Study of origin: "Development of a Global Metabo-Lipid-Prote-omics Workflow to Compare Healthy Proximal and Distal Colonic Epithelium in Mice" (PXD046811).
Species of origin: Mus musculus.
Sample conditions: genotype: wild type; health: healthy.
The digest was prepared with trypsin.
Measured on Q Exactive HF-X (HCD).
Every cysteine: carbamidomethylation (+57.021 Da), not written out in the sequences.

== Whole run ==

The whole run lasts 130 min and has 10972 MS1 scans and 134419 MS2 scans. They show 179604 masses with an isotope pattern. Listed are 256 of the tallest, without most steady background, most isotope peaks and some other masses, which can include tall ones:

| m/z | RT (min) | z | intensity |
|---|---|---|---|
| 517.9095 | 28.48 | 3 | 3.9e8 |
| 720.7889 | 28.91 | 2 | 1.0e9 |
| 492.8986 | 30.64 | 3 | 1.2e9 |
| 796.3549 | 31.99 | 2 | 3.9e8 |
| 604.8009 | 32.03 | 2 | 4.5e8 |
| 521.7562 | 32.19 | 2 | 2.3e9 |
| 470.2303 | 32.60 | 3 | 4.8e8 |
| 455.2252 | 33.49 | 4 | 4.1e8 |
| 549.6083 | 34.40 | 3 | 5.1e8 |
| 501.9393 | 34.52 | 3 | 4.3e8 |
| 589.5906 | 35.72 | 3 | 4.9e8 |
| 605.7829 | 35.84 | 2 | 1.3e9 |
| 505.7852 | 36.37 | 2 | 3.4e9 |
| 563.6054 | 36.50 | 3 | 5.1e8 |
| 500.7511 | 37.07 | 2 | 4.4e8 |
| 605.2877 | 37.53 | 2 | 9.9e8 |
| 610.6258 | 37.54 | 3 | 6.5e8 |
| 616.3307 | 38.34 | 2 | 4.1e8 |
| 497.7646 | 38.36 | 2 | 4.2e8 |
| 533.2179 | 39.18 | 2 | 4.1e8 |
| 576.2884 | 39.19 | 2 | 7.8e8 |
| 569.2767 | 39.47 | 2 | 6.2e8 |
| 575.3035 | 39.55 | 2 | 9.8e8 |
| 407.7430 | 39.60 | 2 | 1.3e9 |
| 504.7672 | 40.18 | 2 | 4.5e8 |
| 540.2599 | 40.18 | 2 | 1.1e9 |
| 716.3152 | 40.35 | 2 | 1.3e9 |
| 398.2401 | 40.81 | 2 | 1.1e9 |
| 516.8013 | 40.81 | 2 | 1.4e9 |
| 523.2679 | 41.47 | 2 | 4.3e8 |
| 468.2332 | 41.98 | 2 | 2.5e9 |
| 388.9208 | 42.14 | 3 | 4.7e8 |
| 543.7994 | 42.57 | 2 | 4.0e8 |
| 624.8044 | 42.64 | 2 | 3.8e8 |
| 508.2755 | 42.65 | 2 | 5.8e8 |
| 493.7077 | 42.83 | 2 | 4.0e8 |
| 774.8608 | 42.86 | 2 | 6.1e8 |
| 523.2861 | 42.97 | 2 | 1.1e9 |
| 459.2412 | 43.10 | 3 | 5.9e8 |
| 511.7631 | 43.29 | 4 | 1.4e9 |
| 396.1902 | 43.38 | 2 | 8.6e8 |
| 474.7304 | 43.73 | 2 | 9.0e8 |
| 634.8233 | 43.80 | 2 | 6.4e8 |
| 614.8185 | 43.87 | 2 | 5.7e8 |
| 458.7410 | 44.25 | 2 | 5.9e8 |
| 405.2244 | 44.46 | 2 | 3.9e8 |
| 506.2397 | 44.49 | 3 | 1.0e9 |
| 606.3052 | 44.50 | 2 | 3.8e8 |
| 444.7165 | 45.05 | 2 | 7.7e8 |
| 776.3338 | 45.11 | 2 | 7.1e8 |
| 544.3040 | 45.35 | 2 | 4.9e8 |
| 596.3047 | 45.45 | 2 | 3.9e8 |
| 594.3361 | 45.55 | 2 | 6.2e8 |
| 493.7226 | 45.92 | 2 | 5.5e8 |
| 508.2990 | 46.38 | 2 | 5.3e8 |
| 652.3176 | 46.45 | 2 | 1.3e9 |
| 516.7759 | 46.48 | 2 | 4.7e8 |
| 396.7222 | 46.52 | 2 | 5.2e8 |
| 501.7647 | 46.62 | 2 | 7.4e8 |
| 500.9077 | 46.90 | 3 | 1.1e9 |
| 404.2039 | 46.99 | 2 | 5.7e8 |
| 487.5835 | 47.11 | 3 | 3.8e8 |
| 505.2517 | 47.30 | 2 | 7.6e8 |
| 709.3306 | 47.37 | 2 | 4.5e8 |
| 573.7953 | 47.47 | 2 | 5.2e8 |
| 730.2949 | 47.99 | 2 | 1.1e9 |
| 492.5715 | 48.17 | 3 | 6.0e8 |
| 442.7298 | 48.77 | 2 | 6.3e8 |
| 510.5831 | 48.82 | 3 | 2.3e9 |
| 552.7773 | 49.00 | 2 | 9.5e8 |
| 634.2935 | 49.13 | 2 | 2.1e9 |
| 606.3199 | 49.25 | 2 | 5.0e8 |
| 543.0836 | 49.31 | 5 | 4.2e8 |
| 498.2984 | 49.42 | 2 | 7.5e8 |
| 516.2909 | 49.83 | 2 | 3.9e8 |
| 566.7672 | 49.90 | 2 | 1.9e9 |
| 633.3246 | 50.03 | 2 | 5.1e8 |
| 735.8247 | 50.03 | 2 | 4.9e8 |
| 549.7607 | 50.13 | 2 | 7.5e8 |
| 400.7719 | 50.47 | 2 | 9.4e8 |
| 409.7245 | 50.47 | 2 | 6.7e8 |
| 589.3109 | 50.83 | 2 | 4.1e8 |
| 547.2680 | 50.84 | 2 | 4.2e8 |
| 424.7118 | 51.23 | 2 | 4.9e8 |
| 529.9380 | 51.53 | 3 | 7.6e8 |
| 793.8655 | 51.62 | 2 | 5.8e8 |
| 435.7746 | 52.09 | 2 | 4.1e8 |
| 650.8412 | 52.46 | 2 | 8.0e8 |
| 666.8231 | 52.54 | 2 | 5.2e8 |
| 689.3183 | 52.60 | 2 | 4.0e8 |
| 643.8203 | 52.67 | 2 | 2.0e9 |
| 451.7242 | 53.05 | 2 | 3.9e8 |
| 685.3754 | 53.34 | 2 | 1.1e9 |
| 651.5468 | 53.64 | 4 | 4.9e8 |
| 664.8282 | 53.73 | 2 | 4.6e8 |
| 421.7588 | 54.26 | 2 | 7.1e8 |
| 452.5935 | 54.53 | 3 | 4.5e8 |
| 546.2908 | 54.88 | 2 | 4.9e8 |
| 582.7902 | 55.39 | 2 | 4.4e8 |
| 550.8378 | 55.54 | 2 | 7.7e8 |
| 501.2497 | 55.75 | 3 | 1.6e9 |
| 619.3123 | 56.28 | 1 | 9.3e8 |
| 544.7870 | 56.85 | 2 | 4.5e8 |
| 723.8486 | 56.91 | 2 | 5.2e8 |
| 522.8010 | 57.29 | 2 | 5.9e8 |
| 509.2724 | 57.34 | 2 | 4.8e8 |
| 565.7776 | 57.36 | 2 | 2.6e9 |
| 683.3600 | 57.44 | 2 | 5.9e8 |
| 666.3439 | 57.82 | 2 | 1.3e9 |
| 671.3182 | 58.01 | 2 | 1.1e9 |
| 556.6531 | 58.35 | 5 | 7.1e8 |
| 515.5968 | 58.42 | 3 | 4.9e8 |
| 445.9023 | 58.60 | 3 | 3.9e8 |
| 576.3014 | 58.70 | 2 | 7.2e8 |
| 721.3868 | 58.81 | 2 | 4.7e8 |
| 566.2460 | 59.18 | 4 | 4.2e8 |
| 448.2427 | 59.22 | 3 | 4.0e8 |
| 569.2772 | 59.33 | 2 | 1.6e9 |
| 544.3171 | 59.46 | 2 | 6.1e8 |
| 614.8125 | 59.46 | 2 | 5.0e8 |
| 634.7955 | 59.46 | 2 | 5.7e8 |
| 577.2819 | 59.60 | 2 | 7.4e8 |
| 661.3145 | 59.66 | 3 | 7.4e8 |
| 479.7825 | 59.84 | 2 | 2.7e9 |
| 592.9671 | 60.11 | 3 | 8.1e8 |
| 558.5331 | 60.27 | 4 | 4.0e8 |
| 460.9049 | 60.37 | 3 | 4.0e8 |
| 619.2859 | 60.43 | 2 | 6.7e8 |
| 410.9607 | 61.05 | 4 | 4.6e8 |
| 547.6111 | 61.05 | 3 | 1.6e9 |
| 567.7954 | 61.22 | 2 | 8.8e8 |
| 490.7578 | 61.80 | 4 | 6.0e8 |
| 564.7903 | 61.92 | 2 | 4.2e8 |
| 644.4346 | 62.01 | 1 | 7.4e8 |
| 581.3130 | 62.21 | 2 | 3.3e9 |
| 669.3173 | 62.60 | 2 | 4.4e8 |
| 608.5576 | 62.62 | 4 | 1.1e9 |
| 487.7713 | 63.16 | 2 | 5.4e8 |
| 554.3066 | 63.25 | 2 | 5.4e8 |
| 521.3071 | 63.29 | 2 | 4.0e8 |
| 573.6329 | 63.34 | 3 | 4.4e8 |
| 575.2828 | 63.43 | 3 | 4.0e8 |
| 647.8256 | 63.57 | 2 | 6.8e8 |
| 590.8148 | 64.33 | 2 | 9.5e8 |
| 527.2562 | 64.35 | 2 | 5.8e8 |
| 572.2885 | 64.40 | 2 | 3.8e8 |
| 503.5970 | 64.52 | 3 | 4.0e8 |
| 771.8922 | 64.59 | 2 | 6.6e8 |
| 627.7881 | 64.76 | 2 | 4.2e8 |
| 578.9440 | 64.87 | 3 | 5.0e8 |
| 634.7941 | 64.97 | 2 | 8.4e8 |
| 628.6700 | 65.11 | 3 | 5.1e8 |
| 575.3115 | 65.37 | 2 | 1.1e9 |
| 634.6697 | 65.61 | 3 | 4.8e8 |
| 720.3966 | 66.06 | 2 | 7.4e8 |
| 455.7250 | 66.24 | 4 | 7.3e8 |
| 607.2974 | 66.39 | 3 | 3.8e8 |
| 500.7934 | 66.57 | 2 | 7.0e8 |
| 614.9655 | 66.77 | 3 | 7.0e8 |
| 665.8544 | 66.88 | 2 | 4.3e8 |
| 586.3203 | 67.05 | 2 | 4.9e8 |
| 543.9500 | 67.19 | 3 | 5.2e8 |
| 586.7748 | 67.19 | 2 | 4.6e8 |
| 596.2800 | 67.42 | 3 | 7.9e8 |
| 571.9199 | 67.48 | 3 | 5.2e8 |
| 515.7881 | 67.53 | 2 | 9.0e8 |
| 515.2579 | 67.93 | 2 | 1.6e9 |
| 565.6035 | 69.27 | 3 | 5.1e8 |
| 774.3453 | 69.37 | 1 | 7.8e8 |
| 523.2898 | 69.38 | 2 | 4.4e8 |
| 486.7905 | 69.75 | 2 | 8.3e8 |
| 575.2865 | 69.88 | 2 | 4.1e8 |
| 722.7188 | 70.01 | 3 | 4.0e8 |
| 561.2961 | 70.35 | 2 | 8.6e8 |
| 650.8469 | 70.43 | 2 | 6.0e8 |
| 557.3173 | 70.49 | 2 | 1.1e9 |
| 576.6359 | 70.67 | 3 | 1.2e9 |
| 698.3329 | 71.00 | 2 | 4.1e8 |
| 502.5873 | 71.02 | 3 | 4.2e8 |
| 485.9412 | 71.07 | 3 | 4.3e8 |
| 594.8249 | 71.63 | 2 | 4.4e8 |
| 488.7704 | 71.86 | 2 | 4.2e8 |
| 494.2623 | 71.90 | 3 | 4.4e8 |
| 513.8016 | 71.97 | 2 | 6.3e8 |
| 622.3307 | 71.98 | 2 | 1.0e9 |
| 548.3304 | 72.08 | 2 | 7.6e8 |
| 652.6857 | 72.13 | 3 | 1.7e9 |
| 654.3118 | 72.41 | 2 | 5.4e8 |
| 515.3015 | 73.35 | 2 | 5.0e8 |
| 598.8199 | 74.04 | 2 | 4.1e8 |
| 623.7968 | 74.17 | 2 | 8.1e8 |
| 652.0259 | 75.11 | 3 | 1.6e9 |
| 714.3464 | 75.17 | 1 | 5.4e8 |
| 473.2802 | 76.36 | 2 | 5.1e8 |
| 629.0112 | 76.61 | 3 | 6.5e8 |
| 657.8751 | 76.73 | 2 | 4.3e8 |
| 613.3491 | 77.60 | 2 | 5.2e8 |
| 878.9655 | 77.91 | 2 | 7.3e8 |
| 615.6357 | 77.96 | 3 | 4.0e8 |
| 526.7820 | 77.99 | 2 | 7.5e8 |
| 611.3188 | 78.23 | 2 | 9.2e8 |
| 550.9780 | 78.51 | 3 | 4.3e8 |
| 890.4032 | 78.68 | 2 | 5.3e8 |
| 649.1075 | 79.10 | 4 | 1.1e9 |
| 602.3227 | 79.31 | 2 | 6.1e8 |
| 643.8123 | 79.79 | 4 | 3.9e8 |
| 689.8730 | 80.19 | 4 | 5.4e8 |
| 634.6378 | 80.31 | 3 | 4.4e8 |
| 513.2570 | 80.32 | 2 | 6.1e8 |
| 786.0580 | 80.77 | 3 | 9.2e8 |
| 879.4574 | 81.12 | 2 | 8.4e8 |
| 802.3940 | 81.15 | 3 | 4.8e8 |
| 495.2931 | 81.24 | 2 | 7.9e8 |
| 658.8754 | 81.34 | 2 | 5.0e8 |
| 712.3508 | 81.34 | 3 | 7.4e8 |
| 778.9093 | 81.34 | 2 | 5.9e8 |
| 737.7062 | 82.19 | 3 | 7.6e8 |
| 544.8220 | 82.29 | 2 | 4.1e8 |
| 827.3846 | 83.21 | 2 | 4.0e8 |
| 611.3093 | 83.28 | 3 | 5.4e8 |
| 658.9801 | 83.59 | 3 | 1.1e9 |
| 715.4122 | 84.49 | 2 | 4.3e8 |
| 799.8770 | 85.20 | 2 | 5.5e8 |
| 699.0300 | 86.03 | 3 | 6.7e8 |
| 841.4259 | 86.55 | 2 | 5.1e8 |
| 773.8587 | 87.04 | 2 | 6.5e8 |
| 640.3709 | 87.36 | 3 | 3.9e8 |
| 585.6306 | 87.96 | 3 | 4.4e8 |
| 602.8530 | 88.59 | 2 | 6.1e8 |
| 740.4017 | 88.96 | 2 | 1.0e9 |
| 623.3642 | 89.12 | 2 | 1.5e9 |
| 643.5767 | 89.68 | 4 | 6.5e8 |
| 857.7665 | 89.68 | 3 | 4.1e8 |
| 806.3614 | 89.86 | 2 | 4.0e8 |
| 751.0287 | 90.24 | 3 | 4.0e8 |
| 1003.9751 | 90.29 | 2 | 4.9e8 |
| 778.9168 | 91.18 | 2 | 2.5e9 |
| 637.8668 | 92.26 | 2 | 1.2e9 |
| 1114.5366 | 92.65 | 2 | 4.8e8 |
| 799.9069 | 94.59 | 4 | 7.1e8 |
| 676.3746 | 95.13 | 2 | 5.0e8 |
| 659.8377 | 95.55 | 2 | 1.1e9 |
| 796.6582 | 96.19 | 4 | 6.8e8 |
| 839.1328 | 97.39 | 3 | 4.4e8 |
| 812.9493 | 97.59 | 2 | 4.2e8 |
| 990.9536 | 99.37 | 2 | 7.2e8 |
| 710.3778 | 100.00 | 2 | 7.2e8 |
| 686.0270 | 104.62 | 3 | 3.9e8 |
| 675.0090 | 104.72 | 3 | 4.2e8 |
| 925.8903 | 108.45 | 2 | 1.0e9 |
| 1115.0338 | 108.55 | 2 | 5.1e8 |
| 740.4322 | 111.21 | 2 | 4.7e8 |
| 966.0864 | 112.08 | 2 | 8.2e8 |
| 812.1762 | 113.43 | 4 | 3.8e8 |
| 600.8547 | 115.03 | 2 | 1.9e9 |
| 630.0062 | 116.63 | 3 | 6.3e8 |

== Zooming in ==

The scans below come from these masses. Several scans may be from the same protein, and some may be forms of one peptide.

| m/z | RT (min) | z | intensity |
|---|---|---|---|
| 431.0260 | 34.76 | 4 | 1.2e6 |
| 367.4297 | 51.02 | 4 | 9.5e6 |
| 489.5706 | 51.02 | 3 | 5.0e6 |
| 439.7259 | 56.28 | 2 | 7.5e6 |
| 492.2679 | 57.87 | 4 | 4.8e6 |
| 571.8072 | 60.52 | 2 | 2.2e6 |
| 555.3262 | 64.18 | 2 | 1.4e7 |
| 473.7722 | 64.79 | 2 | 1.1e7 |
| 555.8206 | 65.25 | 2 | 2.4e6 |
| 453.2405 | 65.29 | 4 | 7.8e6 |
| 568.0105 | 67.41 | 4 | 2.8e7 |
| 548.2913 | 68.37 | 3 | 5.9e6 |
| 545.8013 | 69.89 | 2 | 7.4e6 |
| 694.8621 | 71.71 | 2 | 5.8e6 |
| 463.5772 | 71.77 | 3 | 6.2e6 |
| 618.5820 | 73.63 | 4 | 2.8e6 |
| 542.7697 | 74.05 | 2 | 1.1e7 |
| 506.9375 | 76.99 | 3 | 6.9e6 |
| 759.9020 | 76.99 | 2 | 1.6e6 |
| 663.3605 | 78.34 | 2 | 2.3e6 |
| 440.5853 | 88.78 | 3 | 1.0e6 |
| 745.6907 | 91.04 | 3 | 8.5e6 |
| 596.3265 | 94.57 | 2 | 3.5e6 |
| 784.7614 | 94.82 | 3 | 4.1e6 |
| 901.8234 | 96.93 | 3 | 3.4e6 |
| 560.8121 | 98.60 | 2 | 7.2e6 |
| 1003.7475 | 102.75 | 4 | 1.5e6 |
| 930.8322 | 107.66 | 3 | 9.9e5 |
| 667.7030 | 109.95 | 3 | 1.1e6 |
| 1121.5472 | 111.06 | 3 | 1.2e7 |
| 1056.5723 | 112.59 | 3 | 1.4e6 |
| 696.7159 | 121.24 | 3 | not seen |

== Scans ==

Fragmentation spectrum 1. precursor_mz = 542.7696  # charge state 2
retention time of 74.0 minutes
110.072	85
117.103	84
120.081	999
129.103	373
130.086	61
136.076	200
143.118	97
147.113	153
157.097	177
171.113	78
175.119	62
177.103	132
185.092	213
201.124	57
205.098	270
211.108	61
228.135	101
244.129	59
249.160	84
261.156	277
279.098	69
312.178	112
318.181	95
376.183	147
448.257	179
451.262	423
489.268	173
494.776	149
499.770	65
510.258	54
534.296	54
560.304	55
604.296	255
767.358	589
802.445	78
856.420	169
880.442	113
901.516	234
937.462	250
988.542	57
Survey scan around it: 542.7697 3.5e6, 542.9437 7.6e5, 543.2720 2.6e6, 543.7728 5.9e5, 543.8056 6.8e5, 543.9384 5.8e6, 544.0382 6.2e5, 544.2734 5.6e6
Rank 1: FGIYDIDNK, probability 99%
Labelled peaks: 120.081 is immonium F, 129.103 is y1-H2O, 130.086 is y1-NH3, 136.076 is immonium Y, 143.118 is GI-CO internal, 147.113 is y1, 171.113 is GI internal, 177.103 is a2, 205.098 is b2, 244.129 is y2-NH3, 261.156 is y2, 279.098 is YD internal, 318.181 is b3, 376.183 is y3, 489.268 is y4, 604.296 is y5, 767.358 is y6, 880.442 is y7, 937.462 is y8

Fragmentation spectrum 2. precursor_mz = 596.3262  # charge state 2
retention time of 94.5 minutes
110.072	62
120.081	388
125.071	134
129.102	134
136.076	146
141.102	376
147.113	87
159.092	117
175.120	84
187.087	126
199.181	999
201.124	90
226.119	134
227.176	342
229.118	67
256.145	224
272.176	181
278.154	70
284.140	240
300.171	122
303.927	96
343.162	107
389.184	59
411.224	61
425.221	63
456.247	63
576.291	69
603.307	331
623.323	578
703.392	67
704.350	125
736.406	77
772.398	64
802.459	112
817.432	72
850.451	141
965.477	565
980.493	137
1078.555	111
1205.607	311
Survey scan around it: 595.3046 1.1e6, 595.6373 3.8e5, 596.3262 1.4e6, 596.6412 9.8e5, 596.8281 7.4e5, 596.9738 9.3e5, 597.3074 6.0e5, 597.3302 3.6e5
Rank 1: LLDNLPTFMK, probability 99%
Labelled peaks: 120.081 is immonium F, 129.102 is y1-H2O, 147.113 is y1, 199.181 is a2, 201.124 is LD-CO internal, 227.176 is b2, 229.118 is LD internal, 278.154 is y2, 343.162 is LDN internal, 425.221 is y3, 456.247 is b4, 623.323 is y5, 736.406 is y6, 850.451 is y7, 965.477 is y8, 1078.555 is y9

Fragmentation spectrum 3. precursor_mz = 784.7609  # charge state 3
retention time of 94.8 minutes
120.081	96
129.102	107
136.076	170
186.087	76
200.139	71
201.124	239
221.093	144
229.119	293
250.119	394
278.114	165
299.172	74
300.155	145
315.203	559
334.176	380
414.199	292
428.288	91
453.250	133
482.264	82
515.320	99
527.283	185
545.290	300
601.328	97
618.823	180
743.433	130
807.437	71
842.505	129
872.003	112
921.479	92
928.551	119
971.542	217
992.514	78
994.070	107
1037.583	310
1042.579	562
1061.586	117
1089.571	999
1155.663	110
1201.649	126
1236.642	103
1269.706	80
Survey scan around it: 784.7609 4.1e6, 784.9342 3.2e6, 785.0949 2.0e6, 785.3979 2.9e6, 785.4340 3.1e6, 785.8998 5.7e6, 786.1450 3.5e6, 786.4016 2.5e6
Rank 1: NYSMIVNNLLKPISVESSSKK at M+1, probability 90%
Labelled peaks: 129.102 is y1-H2O, 136.076 is immonium Y, 250.119 is a2, 278.114 is b2, 872.003 is y16 2+, 928.551 is y17 2+, 994.070 is y18 2+, 1037.583 is y19 2+, 1061.586 is y10

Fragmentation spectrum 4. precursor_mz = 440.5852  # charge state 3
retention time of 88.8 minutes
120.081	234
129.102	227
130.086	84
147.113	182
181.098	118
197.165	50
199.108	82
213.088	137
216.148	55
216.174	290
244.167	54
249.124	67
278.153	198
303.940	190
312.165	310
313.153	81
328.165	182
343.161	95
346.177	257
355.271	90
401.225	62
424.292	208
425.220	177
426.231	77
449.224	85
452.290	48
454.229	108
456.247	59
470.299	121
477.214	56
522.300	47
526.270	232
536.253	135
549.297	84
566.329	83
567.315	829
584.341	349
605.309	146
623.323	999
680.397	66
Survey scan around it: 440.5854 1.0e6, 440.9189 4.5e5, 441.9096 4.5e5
Compared with scan 2, this peptide measures about 128.10 Da heavier. Shared peaks include scan 2's y1, y2, y3 and y5. Shifted by that mass: scan 2's b2 to 355.271 (b3 here), b4 to 584.341 (b5 here).
Rank 1: KLLDNLPTFMK, probability 99%
Labelled peaks: 120.081 is immonium F, 129.102 is y1-H2O, 130.086 is y1-NH3, 147.113 is y1, 181.098 is PT-H2O internal, 199.108 is PT internal, 249.124 is TF internal, 278.153 is y2, 312.165 is y5 2+, 328.165 is PTF-H2O internal, 343.161 is LDN internal, 346.177 is PTF internal, 355.271 is b3, 425.220 is y3, 452.290 is b4-H2O, 456.247 is LLDN internal, 470.299 is b4, 477.214 is PTFM internal, 526.270 is y4, 566.329 is b5-H2O, 567.315 is b5-NH3, 584.341 is b5, 605.309 is y5-H2O, 623.323 is y5, 680.397 is b6-NH3

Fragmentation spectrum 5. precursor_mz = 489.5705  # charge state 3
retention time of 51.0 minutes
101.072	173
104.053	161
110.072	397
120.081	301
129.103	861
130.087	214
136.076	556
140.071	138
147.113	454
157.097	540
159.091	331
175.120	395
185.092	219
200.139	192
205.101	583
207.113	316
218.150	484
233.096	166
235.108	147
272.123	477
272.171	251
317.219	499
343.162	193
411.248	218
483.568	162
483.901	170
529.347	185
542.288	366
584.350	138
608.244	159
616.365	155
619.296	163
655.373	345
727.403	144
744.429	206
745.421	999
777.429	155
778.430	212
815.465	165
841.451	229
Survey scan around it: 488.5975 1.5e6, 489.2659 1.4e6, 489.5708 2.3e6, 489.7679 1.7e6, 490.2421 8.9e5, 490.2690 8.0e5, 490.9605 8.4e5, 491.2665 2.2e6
Rank 1: QTSDGHWLMVHR, probability 99%
Labelled peaks: 101.072 is a1, 104.053 is immonium M, 110.072 is immonium H, 159.091 is immonium W, 175.120 is y1, 411.248 is y3, 483.568 is precursor-H2O 3+, 483.901 is precursor-NH3 3+, 542.288 is y4, 608.244 is b6-H2O, 619.296 is y10 2+, 655.373 is y5, 841.451 is y6

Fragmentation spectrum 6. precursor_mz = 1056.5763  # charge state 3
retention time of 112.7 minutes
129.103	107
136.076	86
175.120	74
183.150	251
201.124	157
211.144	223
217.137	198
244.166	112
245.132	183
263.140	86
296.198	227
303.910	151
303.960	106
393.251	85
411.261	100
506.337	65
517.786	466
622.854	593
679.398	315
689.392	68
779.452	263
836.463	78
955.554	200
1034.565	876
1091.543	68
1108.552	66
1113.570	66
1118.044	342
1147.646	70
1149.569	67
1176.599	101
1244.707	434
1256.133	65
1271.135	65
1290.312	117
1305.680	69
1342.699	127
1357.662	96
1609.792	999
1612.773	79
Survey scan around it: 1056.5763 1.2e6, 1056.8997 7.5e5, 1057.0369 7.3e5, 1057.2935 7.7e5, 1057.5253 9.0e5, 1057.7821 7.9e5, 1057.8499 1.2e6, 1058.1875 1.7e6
Rank 1: none found

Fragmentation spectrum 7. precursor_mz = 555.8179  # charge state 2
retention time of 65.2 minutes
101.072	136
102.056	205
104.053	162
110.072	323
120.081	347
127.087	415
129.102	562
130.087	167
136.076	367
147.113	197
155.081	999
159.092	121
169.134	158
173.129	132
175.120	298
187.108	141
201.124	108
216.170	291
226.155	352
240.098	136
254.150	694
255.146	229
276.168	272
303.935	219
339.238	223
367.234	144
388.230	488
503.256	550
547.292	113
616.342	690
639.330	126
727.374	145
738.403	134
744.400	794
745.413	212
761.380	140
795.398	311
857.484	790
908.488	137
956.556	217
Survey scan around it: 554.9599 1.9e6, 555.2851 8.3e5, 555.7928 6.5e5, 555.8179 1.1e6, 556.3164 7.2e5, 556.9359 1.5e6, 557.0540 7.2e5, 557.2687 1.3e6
Rank 1: GPVLQLN(deam)NVR, probability 98%
Labelled peaks: 101.072 is immonium Q, 127.087 is a2, 155.081 is b2, 175.120 is y1, 226.155 is a3, 254.150 is b3, 339.238 is a4, 367.234 is b4, 388.230 is y3, 503.256 is y4, 616.342 is y5, 727.374 is y6-NH3, 744.400 is y6, 857.484 is y7, 956.556 is y8

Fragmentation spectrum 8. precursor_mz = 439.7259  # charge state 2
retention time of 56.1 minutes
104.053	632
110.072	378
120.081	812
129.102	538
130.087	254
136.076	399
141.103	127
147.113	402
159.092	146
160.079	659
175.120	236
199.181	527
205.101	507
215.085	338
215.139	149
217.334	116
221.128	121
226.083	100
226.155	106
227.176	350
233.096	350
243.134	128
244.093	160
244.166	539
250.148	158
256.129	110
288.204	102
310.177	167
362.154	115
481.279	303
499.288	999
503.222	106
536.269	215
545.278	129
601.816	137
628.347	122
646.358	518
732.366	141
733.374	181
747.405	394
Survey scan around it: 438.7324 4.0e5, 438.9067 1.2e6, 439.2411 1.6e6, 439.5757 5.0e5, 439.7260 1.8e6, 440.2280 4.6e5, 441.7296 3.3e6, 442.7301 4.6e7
Rank 1: MTFPGTPK, probability 99%
Labelled peaks: 104.053 is immonium M, 120.081 is immonium F, 129.102 is y1-H2O, 130.087 is y1-NH3, 147.113 is y1, 205.101 is a2, 215.085 is b2-H2O, 226.155 is y2-H2O, 233.096 is b2, 244.166 is y2, 250.148 is y5 2+, 256.129 is PGT internal, 362.154 is b3-H2O, 481.279 is y5-H2O, 499.288 is y5, 628.347 is y6-H2O, 646.358 is y6, 747.405 is y7

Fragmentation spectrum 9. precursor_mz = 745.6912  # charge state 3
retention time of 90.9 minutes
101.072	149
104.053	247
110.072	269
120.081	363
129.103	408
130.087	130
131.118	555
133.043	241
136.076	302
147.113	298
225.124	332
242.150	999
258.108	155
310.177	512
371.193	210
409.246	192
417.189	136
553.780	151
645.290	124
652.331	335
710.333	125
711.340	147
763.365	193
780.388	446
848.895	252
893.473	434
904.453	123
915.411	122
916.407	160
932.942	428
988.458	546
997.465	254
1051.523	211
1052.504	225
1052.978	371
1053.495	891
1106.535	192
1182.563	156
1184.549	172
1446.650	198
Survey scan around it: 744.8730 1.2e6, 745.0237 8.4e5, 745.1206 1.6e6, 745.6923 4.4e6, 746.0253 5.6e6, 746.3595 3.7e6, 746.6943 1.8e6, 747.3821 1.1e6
Rank 1: IQEPAHLDFMCLQNEVYK, probability 99%
Labelled peaks: 101.072 is immonium Q, 104.053 is immonium M, 110.072 is immonium H, 120.081 is immonium F, 129.103 is y1-H2O, 130.087 is y1-NH3, 133.043 is immonium C(cam), 136.076 is immonium Y, 147.113 is y1, 225.124 is b2-NH3, 242.150 is b2, 258.108 is QE internal, 310.177 is y2, 371.193 is b3, 409.246 is y3, 652.331 is y5, 763.365 is y6-NH3, 780.388 is y6, 848.895 is y13 2+, 893.473 is y7, 904.453 is b8, 932.942 is y15 2+, 988.458 is y16-H2O 2+, 997.465 is y16 2+, 1051.523 is b9, 1052.978 is y17-NH3 2+, 1053.495 is y8, 1182.563 is b10, 1184.549 is y9, 1446.650 is y11

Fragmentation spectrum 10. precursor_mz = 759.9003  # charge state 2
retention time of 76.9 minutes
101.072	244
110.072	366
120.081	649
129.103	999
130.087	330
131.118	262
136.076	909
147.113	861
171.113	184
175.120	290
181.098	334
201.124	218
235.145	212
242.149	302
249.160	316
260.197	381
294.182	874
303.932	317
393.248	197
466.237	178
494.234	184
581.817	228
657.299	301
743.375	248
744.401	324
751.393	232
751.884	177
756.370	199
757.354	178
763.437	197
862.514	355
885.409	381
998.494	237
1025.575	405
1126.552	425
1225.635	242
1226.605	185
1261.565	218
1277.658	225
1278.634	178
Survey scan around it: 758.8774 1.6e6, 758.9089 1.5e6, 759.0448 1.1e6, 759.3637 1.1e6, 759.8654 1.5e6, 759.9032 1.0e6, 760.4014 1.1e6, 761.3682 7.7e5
Rank 1: LQDHYVELQVFK, probability 99%
Labelled peaks: 101.072 is immonium Q, 110.072 is immonium H, 120.081 is immonium F, 129.103 is y1-H2O, 130.087 is y1-NH3, 136.076 is immonium Y, 147.113 is y1, 242.149 is b2, 294.182 is y2, 393.248 is y3, 494.234 is b4, 581.817 is y9 2+, 657.299 is b5, 751.393 is precursor-NH3 2+, 756.370 is b6, 763.437 is y6, 862.514 is y7, 885.409 is b7, 998.494 is b8, 1025.575 is y8, 1126.552 is b9, 1225.635 is b10, 1277.658 is y10

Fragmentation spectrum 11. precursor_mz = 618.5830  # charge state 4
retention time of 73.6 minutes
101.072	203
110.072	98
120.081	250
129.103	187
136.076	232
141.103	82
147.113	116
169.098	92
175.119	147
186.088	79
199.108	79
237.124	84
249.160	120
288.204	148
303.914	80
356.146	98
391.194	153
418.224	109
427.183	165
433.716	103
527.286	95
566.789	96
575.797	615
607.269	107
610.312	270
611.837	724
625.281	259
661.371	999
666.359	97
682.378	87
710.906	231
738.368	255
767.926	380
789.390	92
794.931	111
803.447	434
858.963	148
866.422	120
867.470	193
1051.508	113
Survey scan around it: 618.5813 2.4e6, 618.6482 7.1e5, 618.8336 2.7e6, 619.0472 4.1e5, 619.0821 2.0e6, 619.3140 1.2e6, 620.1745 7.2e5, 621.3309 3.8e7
Rank 1: APEEPTIQANVVGIHVDRQELR, probability 98%
Labelled peaks: 101.072 is immonium Q, 110.072 is immonium H, 141.103 is a2, 169.098 is b2, 175.119 is y1, 186.088 is AN internal, 199.108 is PT internal, 288.204 is y2, 356.146 is PEE internal, 427.183 is b4, 607.269 is b6-H2O, 611.837 is y10 2+, 625.281 is b6, 661.371 is y11 2+, 682.378 is y18 3+, 710.906 is y12 2+, 738.368 is b7, 767.926 is y13 2+, 794.931 is y14-NH3 2+, 803.447 is y14 2+, 858.963 is y15-NH3 2+, 866.422 is b8, 867.470 is y15 2+, 1051.508 is b10

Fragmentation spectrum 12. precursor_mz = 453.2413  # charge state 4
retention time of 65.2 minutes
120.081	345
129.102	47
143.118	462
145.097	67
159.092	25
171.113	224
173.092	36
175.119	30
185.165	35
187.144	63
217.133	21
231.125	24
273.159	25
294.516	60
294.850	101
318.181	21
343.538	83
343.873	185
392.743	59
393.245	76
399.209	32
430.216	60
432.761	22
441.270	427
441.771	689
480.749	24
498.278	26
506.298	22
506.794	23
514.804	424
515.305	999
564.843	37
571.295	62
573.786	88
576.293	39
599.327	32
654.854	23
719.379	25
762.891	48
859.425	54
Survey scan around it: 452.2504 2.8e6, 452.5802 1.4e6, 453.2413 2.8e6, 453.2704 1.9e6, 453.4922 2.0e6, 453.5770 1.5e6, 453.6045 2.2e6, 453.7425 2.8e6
Rank 1: ITASEALKHPWICQR, probability 90%
Labelled peaks: 159.092 is immonium W, 175.119 is y1, 187.144 is a2, 430.216 is y6 2+, 576.293 is y4, 654.854 is y10 2+, 719.379 is y11 2+, 762.891 is y12 2+, 859.425 is y6

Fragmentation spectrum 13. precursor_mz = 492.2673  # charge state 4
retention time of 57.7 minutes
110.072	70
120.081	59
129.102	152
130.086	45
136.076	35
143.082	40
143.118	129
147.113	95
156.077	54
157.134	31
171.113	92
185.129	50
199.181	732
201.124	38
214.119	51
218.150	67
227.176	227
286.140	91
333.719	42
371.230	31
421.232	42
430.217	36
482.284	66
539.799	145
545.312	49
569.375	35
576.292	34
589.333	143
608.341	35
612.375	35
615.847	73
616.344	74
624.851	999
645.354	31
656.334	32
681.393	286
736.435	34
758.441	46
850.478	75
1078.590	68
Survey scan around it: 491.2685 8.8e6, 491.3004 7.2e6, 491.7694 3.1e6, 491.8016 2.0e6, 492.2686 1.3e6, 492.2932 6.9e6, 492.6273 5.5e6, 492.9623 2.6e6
Rank 1: RITASEALKHPWICQR, probability 60%
Labelled peaks: 110.072 is immonium H, 430.217 is y6 2+, 545.312 is b10-H2O 2+, 576.292 is y4
Looks chimeric with: IIAVDINKDKFAK (3+), giving 147.113 is y1, 218.150 is y2, 227.176 is b2, 608.341 is y5, 736.435 is y6, 850.478 is y7, 1078.590 is y9

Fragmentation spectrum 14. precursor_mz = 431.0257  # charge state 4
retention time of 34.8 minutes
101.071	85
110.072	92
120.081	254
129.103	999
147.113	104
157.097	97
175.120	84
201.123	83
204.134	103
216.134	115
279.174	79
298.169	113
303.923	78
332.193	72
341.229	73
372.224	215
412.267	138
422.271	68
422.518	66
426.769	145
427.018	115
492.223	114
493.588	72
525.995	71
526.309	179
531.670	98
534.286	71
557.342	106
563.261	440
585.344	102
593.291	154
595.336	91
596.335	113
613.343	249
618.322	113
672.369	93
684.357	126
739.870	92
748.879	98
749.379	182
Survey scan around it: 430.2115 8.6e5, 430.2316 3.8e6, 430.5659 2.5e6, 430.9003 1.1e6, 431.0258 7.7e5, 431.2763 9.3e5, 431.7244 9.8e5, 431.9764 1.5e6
Rank 1: KLTRPLVLKN(deam)GKPAGK, probability 90%
Labelled peaks: 129.103 is y1-H2O, 147.113 is y1, 204.134 is y2, 279.174 is y6 2+, 372.224 is y4, 426.769 is precursor-NH3 4+, 427.018 is precursor-NH3 4+ 13C, 531.670 is y15 3+, 557.342 is y6, 672.369 is y7

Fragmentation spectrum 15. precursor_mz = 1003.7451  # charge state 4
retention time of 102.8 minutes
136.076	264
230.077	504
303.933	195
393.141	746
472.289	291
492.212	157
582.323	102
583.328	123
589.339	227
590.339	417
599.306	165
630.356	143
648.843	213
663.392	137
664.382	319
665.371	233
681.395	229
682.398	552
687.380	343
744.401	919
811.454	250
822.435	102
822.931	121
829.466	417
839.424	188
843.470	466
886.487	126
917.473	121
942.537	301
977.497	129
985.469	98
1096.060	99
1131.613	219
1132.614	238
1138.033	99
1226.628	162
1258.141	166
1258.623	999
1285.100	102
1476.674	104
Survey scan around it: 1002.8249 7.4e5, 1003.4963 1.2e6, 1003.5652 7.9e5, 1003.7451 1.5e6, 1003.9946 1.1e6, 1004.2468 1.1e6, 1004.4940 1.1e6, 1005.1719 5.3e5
Rank 1: RLGKPEDCAGIVSFLCSEDASYIN(deam)GETVVVGGGTPSRL, probability 55%; alternatively RLGKPEDCAGIVSFLCSEDASYINGETVVVGGGTPSRL at M+1, probability 30%
Labelled peaks for the leading candidate: 136.076 is immonium Y, 472.289 is y4, 599.306 is b11 2+, 630.356 is y6, 648.843 is b12 2+, 663.392 is b6-H2O, 664.382 is b6-NH3, 687.380 is y7, 744.401 is y8, 822.435 is b15 2+, 822.931 is b15 2+ 13C, 843.470 is y9, 942.537 is y10, 1138.033 is b21-H2O 2+, 1285.100 is b23 2+

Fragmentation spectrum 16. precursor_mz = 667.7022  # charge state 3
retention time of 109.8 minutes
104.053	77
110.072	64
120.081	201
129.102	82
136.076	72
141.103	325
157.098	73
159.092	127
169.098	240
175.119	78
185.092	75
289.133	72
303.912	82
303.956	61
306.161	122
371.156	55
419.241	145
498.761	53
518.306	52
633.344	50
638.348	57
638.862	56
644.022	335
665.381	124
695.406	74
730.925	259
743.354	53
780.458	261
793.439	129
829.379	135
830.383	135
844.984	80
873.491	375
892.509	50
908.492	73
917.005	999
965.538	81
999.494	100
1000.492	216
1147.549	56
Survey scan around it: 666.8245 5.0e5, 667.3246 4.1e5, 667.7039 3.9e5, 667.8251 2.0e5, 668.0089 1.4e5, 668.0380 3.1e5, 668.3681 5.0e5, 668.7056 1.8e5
Rank 1: APSGEVAIRDIVQFVPFR, probability 99%
Labelled peaks: 120.081 is immonium F, 141.103 is a2, 157.098 is PS-CO internal, 169.098 is b2, 175.119 is y1, 185.092 is PS internal, 371.156 is PSGE internal, 419.241 is y3, 498.761 is b10 2+, 518.306 is y4, 638.862 is y10 2+, 644.022 is y17 3+, 665.381 is y5, 695.406 is y11 2+, 730.925 is y12 2+, 780.458 is y13 2+, 793.439 is y6, 844.984 is y14 2+, 873.491 is y15 2+, 892.509 is y7, 908.492 is y16-NH3 2+, 917.005 is y16 2+, 965.538 is y17 2+

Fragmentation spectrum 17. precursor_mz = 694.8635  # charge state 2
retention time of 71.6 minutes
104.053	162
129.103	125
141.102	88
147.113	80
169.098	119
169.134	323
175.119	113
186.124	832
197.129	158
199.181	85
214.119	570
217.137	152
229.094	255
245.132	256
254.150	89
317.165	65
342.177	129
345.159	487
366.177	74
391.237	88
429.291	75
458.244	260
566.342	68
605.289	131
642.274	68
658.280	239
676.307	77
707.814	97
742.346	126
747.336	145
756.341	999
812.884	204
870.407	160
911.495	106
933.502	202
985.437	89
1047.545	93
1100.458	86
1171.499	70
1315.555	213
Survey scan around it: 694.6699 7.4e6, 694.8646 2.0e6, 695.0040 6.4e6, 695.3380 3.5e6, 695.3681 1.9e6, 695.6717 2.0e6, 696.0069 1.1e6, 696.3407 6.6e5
Rank 1: NNLNPMWKPFK, probability 99%
Labelled peaks: 104.053 is immonium M, 129.103 is y1-H2O, 147.113 is y1, 229.094 is b2, 342.177 is b3, 391.237 is y3, 933.502 is y7, 1047.545 is y8
Looks chimeric with: NVMLLPVGSADDGAHSQNEK (3+), giving 214.119 is b2, 345.159 is b3, 458.244 is b4, 605.289 is y5, 742.346 is y6, 870.407 is y8, 985.437 is y9, 1100.458 is y10, 1171.499 is y11, 1315.555 is y13

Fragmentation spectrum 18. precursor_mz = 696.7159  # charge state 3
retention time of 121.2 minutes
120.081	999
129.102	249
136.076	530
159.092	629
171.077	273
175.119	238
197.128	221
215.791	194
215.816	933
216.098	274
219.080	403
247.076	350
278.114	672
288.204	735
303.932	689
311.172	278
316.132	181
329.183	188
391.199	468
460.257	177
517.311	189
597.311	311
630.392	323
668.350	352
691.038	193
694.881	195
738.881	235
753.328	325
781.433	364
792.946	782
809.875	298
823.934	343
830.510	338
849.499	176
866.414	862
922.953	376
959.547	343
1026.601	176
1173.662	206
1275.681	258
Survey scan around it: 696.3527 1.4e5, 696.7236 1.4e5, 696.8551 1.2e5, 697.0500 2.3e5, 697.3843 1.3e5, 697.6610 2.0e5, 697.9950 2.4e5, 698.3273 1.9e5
Rank 1: QSLLGLSFFNSILAHGDLR, probability 99%
Labelled peaks: 120.081 is immonium F, 175.119 is y1, 216.098 is b2, 288.204 is y2, 311.172 is b3-H2O, 329.183 is b3, 460.257 is y4, 597.311 is y5, 668.350 is y6, 691.038 is precursor-NH3 3+, 738.881 is y13 2+, 781.433 is y7, 823.934 is y15 2+

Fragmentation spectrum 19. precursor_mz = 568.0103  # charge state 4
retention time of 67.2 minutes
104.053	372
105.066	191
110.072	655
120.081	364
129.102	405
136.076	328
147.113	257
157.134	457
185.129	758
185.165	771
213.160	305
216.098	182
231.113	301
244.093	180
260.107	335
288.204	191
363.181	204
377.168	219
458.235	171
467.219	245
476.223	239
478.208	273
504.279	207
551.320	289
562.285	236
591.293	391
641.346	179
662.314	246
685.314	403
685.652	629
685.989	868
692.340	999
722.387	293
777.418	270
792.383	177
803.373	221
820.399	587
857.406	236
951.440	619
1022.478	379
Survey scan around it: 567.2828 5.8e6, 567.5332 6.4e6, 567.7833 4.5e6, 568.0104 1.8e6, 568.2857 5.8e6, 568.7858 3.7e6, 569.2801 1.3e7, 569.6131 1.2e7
Rank 1: SQHERDPWYQWDHSELR, probability 90%
Labelled peaks: 110.072 is immonium H, 136.076 is immonium Y, 216.098 is b2, 288.204 is y2, 377.168 is b6 2+, 504.279 is y4, 685.314 is y15 3+, 685.652 is y15 3+ 13C, 685.989 is y15 3+ 13C2

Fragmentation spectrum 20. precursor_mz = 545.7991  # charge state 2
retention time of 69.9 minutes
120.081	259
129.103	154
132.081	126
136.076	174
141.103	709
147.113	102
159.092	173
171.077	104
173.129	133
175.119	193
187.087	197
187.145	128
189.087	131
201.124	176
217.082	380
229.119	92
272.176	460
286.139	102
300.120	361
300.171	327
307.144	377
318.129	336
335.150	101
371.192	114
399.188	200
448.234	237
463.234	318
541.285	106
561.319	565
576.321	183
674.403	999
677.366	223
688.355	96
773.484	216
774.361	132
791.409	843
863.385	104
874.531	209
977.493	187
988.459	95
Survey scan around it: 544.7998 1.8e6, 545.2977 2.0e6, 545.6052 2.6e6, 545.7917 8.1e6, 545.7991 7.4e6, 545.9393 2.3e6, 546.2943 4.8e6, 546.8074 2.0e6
Rank 1: TDTVIILCR, probability 99%
Labelled peaks: 175.119 is y1, 189.087 is a2, 217.082 is b2, 300.120 is b3-H2O, 318.129 is b3, 335.150 is y2, 399.188 is b4-H2O, 448.234 is y3, 561.319 is y4, 674.403 is y5
Looks chimeric with: LWNTLGVCK (2+), giving 147.113 is y1, 300.171 is b2, 307.144 is y2, 463.234 is y4, 576.321 is y5, 677.366 is y6, 791.409 is y7, 977.493 is y8

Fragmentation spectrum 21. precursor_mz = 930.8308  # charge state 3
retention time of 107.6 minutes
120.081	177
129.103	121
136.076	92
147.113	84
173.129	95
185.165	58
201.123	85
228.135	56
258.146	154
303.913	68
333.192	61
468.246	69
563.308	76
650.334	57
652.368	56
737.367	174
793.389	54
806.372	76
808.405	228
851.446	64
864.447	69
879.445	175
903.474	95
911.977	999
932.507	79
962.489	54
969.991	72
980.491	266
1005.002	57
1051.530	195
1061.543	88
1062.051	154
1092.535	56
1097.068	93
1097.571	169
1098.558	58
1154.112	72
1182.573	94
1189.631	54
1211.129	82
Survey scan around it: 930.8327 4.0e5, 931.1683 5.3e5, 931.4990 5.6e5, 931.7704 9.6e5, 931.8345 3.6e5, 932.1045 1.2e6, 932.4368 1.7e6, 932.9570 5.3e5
Rank 1: SLGLNLALADPPENDRLQILNEAWK, probability 90%
Labelled peaks: 129.103 is y1-H2O, 147.113 is y1, 173.129 is a2, 201.123 is b2, 258.146 is b3, 333.192 is y2, 468.246 is b5-NH3, 652.368 is b7-NH3, 903.474 is y15-NH3 2+, 911.977 is y15 2+, 1005.002 is y17 2+, 1061.543 is y18 2+, 1062.051 is y18 2+ 13C, 1097.068 is y19 2+, 1097.571 is y19 2+ 13C
Looks chimeric with: EKLCYVALDFENEMATAASSSSLEK (3+), giving 650.334 is y6, 737.367 is y7, 793.389 is b6, 808.405 is y8, 879.445 is y9, 980.491 is y10, 1051.530 is y11, 1092.535 is b9, 1182.573 is y12

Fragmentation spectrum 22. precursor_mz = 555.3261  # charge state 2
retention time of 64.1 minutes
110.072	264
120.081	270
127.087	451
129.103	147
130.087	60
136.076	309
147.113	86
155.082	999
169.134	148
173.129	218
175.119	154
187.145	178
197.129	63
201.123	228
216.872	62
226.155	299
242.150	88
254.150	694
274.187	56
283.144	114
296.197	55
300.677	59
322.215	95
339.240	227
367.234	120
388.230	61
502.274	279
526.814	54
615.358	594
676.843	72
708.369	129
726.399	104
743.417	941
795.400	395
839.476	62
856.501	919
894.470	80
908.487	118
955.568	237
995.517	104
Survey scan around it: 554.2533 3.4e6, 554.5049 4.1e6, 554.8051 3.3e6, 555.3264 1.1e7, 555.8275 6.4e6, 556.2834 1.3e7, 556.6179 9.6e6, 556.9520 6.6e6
Against scan 7, the neutral mass is about 0.98 Da lighter. The peaks in common include that scan's b2, b3, b4, y1 and y3. Shifted by that mass: that scan's y4 to 502.274, y5 to 615.358, y6 to 743.417, y7 to 856.501, y8 to 955.568.
Rank 1: GPVLQLNNVR, probability 99%
Labelled peaks: 127.087 is a2, 155.082 is b2, 169.134 is PV-CO internal, 175.119 is y1, 197.129 is PV internal, 226.155 is a3, 242.150 is LQ internal, 254.150 is b3, 274.187 is y2, 339.240 is a4, 367.234 is b4, 388.230 is y3, 502.274 is y4, 526.814 is y9 2+, 615.358 is y5, 743.417 is y6, 839.476 is y7-NH3, 856.501 is y7, 955.568 is y8
Looks chimeric with: LSISGNYNLK (2+), giving 147.113 is y1, 201.123 is b2, 708.369 is y6, 795.400 is y7, 908.487 is y8, 995.517 is y9

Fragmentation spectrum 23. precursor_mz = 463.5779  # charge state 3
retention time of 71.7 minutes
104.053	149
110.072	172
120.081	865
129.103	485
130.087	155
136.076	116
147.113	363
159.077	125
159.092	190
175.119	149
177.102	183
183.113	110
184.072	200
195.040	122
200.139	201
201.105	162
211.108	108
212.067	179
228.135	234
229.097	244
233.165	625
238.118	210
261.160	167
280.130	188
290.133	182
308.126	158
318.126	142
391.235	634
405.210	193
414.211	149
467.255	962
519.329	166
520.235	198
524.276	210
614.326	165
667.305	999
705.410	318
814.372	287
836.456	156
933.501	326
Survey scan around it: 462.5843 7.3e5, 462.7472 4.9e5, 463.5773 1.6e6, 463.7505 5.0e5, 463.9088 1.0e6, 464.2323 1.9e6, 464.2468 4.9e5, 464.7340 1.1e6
Same neutral mass as scan 17, in a different charge state and at about the same time. The peaks in common include that scan's b2, y1, y3 and y7.
Rank 1: NNLNPMWKPFK, probability 99%
Labelled peaks: 104.053 is immonium M, 120.081 is immonium F, 129.103 is y1-H2O, 130.087 is y1-NH3, 147.113 is y1, 159.092 is immonium W, 200.139 is NL-CO internal, 212.067 is b2-NH3, 228.135 is NL internal, 229.097 is b2, 290.133 is MW-CO internal, 318.126 is MW internal, 391.235 is y3, 467.255 is y7 2+, 519.329 is y4, 524.276 is y8 2+, 705.410 is y5, 836.456 is y6, 933.501 is y7

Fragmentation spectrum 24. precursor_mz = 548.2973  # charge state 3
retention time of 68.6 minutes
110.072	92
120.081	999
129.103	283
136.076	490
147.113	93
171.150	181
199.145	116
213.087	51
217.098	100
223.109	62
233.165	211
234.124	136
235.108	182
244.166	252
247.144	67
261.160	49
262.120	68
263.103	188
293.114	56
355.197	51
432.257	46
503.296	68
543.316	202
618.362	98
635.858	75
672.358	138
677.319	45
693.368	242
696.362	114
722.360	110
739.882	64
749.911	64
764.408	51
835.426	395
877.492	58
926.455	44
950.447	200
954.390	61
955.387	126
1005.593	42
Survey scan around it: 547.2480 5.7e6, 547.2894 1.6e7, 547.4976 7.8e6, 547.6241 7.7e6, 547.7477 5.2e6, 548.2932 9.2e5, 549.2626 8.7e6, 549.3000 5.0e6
Rank 1: KNLYVVTEAYEVSK, probability 90%
Labelled peaks: 129.103 is y1-H2O, 136.076 is immonium Y, 147.113 is y1, 618.362 is b5, 696.362 is y6, 739.882 is b13-H2O 2+, 926.455 is y8

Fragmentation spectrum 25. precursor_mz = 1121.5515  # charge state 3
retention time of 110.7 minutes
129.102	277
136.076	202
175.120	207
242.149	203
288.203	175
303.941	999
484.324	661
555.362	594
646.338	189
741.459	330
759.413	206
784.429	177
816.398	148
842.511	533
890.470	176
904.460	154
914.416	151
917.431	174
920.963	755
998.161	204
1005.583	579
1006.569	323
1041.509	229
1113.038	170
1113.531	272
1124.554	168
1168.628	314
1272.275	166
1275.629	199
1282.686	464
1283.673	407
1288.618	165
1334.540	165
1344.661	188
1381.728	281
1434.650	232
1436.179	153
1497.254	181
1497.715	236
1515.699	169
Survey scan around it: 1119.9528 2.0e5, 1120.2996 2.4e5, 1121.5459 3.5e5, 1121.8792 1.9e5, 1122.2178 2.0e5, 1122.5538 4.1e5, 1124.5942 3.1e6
Rank 1: GKNQAFIEMNTEEAANTMVNYYTSVAPVLR at M+1, probability 90%
Labelled peaks: 136.076 is immonium Y, 175.120 is y1, 288.203 is y2, 484.324 is y4, 555.362 is y5, 646.338 is b6, 741.459 is y7, 759.413 is b7, 842.511 is y8, 1005.583 is y9, 1168.628 is y10, 1282.686 is y11, 1381.728 is y12

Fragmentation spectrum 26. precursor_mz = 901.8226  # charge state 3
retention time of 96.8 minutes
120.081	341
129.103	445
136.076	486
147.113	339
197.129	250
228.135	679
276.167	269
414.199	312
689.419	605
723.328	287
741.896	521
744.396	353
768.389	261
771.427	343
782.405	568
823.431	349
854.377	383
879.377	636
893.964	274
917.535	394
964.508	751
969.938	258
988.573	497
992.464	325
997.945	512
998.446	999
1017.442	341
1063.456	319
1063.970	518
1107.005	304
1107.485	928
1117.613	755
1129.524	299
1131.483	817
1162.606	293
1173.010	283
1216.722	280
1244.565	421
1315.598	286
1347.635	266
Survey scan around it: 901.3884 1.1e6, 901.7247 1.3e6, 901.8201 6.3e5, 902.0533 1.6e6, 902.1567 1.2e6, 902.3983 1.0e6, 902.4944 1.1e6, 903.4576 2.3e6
Rank 1: VPGEEKQPVPTPDLVEAEVGSTALLK, probability 90%
Labelled peaks: 129.103 is y1-H2O, 147.113 is y1, 197.129 is b2, 689.419 is y7, 744.396 is b14 2+, 768.389 is b7, 771.427 is y15 2+, 893.964 is b17 2+, 917.535 is y9, 964.508 is b9, 988.573 is y10, 1117.613 is y11, 1162.606 is b11

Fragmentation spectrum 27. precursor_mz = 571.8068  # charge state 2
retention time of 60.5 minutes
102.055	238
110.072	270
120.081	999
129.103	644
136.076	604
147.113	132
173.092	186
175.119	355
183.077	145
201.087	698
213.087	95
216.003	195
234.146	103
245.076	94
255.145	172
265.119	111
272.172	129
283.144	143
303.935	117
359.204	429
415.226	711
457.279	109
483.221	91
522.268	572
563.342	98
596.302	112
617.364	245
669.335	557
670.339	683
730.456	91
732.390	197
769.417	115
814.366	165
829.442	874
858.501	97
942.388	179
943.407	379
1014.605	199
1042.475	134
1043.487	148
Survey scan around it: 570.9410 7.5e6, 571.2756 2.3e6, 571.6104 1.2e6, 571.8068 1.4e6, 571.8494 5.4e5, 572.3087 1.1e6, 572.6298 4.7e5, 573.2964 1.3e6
Rank 1: EALPDGVNISK, probability 99%
Labelled peaks: 102.055 is a1, 129.103 is y1-H2O, 147.113 is y1, 173.092 is a2, 183.077 is b2-H2O, 201.087 is b2, 234.146 is y2, 415.226 is y8 2+, 483.221 is PDGVN internal, 596.302 is PDGVNI internal, 617.364 is y6, 732.390 is y7, 829.442 is y8

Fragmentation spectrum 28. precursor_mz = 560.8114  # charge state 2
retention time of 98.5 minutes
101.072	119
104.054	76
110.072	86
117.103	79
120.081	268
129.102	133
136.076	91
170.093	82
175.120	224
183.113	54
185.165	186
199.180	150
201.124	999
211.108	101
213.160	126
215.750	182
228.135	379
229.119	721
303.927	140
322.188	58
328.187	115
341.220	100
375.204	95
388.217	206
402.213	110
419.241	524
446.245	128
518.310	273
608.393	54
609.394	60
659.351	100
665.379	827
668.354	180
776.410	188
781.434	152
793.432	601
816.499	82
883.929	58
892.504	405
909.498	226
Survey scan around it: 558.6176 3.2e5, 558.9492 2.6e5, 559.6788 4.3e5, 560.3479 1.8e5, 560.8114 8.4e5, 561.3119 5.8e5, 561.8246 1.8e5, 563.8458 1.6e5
Compared with scan 16, this peptide measures about 880.48 Da lighter. Recurring here: scan 16's y1, y3, y4, y5, y6 and y7.
Rank 1: DIVQFVPFR, probability 99%
Labelled peaks: 101.072 is immonium Q, 120.081 is immonium F, 175.120 is y1, 201.124 is a2, 211.108 is b2-H2O, 228.135 is VQ internal, 229.119 is b2, 322.188 is y2, 328.187 is b3, 375.204 is VQF internal, 402.213 is y3-NH3, 419.241 is y3, 518.310 is y4, 665.379 is y5, 776.410 is y6-NH3, 793.432 is y6, 892.504 is y7
Looks chimeric with: LVQIAQFFR (2+), giving 213.160 is b2, 341.220 is b3, 668.354 is y5, 781.434 is y6, 909.498 is y7

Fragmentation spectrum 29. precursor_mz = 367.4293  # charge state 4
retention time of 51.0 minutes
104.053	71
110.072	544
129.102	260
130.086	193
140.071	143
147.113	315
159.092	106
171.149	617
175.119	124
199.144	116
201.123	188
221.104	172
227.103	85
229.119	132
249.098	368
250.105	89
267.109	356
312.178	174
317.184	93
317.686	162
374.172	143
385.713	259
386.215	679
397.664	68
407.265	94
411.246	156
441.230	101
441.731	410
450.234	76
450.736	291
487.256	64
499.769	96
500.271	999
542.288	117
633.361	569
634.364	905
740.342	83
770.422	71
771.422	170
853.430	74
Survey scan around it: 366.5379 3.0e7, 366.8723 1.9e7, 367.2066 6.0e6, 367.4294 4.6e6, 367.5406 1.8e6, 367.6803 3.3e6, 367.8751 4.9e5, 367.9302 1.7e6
The same neutral mass as scan 5, in a different charge state and at about the same time. Shared peaks include that scan's y1, y3 and y4.
Rank 1: QTSDGHWLMVHR, probability 90%
Labelled peaks: 104.053 is immonium M, 110.072 is immonium H, 159.092 is immonium W, 175.119 is y1, 312.178 is y2, 397.664 is b7-H2O 2+, 411.246 is y3, 542.288 is y4

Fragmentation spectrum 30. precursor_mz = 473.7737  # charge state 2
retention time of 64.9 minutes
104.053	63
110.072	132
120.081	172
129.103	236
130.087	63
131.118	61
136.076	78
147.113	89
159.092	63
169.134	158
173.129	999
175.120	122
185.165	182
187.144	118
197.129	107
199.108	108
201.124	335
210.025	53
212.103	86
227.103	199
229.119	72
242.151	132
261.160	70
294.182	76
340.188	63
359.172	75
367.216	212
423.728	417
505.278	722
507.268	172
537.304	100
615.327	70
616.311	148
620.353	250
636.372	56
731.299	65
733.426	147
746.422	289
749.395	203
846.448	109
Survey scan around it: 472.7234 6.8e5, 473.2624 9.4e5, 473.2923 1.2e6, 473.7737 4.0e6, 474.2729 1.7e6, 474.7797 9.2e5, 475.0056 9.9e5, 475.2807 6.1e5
Rank 1: SILQPNFK, probability 99%
Labelled peaks: 120.081 is immonium F, 129.103 is y1-H2O, 130.087 is y1-NH3, 147.113 is y1, 173.129 is a2, 201.124 is b2, 212.103 is PN internal, 242.151 is LQ internal, 294.182 is y2, 359.172 is PNF internal, 505.278 is y4, 616.311 is y5-NH3, 746.422 is y6

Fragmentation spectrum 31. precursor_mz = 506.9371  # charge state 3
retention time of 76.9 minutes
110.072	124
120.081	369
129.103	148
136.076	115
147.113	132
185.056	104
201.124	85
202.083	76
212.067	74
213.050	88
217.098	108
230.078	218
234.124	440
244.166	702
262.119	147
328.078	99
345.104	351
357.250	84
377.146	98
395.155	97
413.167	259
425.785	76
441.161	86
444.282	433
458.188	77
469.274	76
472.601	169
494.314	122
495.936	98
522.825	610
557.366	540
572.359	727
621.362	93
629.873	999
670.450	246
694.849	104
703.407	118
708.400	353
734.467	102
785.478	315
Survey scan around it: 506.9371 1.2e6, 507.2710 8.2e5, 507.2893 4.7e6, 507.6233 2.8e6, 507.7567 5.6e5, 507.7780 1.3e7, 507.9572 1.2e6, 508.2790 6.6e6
Rank 1: ALCQHLSDVHLPK at M+1, probability 80%
Labelled peaks: 110.072 is immonium H, 129.103 is y1-H2O, 147.113 is y1, 244.166 is y2, 357.250 is y3, 494.314 is y4, 708.400 is y6
Looks chimeric with: DNDLISLPK (2+), giving 230.078 is b2, 345.104 is b3, 444.282 is y4, 458.188 is b4, 557.366 is y5, 670.450 is y6, 785.478 is y7

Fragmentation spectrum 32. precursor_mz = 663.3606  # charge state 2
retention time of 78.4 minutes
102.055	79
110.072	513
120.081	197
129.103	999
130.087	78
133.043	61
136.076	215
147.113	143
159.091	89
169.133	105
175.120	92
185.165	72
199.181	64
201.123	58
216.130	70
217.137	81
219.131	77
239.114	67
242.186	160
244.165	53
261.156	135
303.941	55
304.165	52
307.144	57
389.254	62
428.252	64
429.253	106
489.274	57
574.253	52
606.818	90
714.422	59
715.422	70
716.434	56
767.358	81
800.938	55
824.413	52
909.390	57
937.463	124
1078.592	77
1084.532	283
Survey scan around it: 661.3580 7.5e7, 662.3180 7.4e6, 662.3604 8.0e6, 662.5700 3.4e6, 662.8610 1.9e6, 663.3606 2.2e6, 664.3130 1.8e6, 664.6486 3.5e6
Compared with scan 1, the neutral mass is about 241.18 Da heavier. Recurring here: scan 1's y1, y2, y6 and y8.
Rank 1: LKFGIYDIDNK, probability 99%
Labelled peaks: 120.081 is immonium F, 129.103 is y1-H2O, 130.087 is y1-NH3, 136.076 is immonium Y, 147.113 is y1, 242.186 is b2, 261.156 is y2, 389.254 is b3, 429.253 is b4-NH3, 606.818 is y10 2+, 767.358 is y6, 937.463 is y8, 1084.532 is y9

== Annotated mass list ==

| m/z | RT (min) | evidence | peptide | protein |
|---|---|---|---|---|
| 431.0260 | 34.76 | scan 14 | KLTRPLVLKN(deam)GKPAGK | Cpne3 |
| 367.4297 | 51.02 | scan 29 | QTSDGHWLMVHR | Cpne3 |
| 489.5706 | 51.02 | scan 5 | QTSDGHWLMVHR | Cpne3 |
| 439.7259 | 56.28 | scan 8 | MTFPGTPK | Gsdmc2 (or a close relative) |
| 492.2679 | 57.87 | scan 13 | RITASEALKHPWICQR (uncertain) | Camk2d, if the peptide is right |
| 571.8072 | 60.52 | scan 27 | EALPDGVNISK | Pole3 |
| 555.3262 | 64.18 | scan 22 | GPVLQLNNVR | Mcam |
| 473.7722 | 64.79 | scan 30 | SILQPNFK | Gsdmc2 (or a close relative) |
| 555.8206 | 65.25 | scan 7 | GPVLQLN(deam)NVR | Mcam |
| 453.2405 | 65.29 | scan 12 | ITASEALKHPWICQR | Camk2d |
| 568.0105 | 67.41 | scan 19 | SQHERDPWYQWDHSELR | Ndufb8 |
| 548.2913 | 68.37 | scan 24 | KNLYVVTEAYEVSK | Gsdmc2 (or a close relative) |
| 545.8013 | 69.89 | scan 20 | TDTVIILCR | Cacybp |
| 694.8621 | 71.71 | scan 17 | NNLNPMWKPFK | Cpne3 |
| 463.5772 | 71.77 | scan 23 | NNLNPMWKPFK | Cpne3 |
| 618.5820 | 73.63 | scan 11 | APEEPTIQANVVGIHVDRQELR | Mcam |
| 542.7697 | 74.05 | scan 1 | FGIYDIDNK | Cpne3 (or a close relative) |
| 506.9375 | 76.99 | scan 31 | ALCQHLSDVHLPK at M+1 (uncertain) | - |
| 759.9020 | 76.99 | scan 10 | LQDHYVELQVFK | Mcam |
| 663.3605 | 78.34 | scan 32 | LKFGIYDIDNK | Cpne3 |
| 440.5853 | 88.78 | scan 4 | KLLDNLPTFMK | Gsdmc2 |
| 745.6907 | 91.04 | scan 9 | IQEPAHLDFMCLQNEVYK | Gsdmc2 |
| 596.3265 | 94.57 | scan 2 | LLDNLPTFMK | Gsdmc2 |
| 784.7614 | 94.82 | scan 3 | NYSMIVNNLLKPISVESSSKK at M+1 | Cacybp |
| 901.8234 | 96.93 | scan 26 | VPGEEKQPVPTPDLVEAEVGSTALLK | Mcam |
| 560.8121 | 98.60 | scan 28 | DIVQFVPFR | Cpne3 (or a close relative) |
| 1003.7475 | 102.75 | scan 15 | RLGKPEDCAGIVSFLCSEDASYIN(deam)GETVVVGGGTPSRL (uncertain) | Dhrs4 |
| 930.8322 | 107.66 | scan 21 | SLGLNLALADPPENDRLQILNEAWK | Vps35l |
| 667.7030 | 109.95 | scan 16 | APSGEVAIRDIVQFVPFR | Cpne3 |
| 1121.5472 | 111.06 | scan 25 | GKNQAFIEMNTEEAANTMVNYYTSVAPVLR at M+1 | Ptbp1 |
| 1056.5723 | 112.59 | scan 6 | unlabelled | - |
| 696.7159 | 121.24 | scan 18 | QSLLGLSFFNSILAHGDLR | Vps35l |

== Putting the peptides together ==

- Scans 1, 5, 14, 16, 17, 23, 28, 29 and 32: 7 peptides of Copine-3 (Cpne3, Q8BT60). These scans cover residues 75-85, 110-125, 168-179, 185-195 and 476-493 of its 533 residues. 2 of the peptides could also come from a close relative.
- Scans 2, 4, 8, 9, 24 and 30: 6 peptides of Gasdermin-C2 (Gsdmc2, Q2KHK6). These scans cover residues 130-140, 147-160, 229-236, 265-282 and 391-398 of its 480 residues. 3 of the peptides could also come from a close relative.
- Scans 3 and 20: 2 peptides of Calcyclin-binding protein (Cacybp, Q9CXW3). These scans cover residues 125-145 and 148-156 of its 229 residues.
- Scans 7, 10, 11, 22 and 26: 4 peptides of Cell surface glycoprotein MUC18 (Mcam, Q8R2Y2). These scans cover residues 24-49, 125-158 and 391-400 of its 648 residues.
- Scans 18 and 21: 2 peptides of VPS35 endosomal protein-sorting factor-like (Vps35l, Q8BWQ6). These scans cover residues 467-491 and 887-905 of its 963 residues.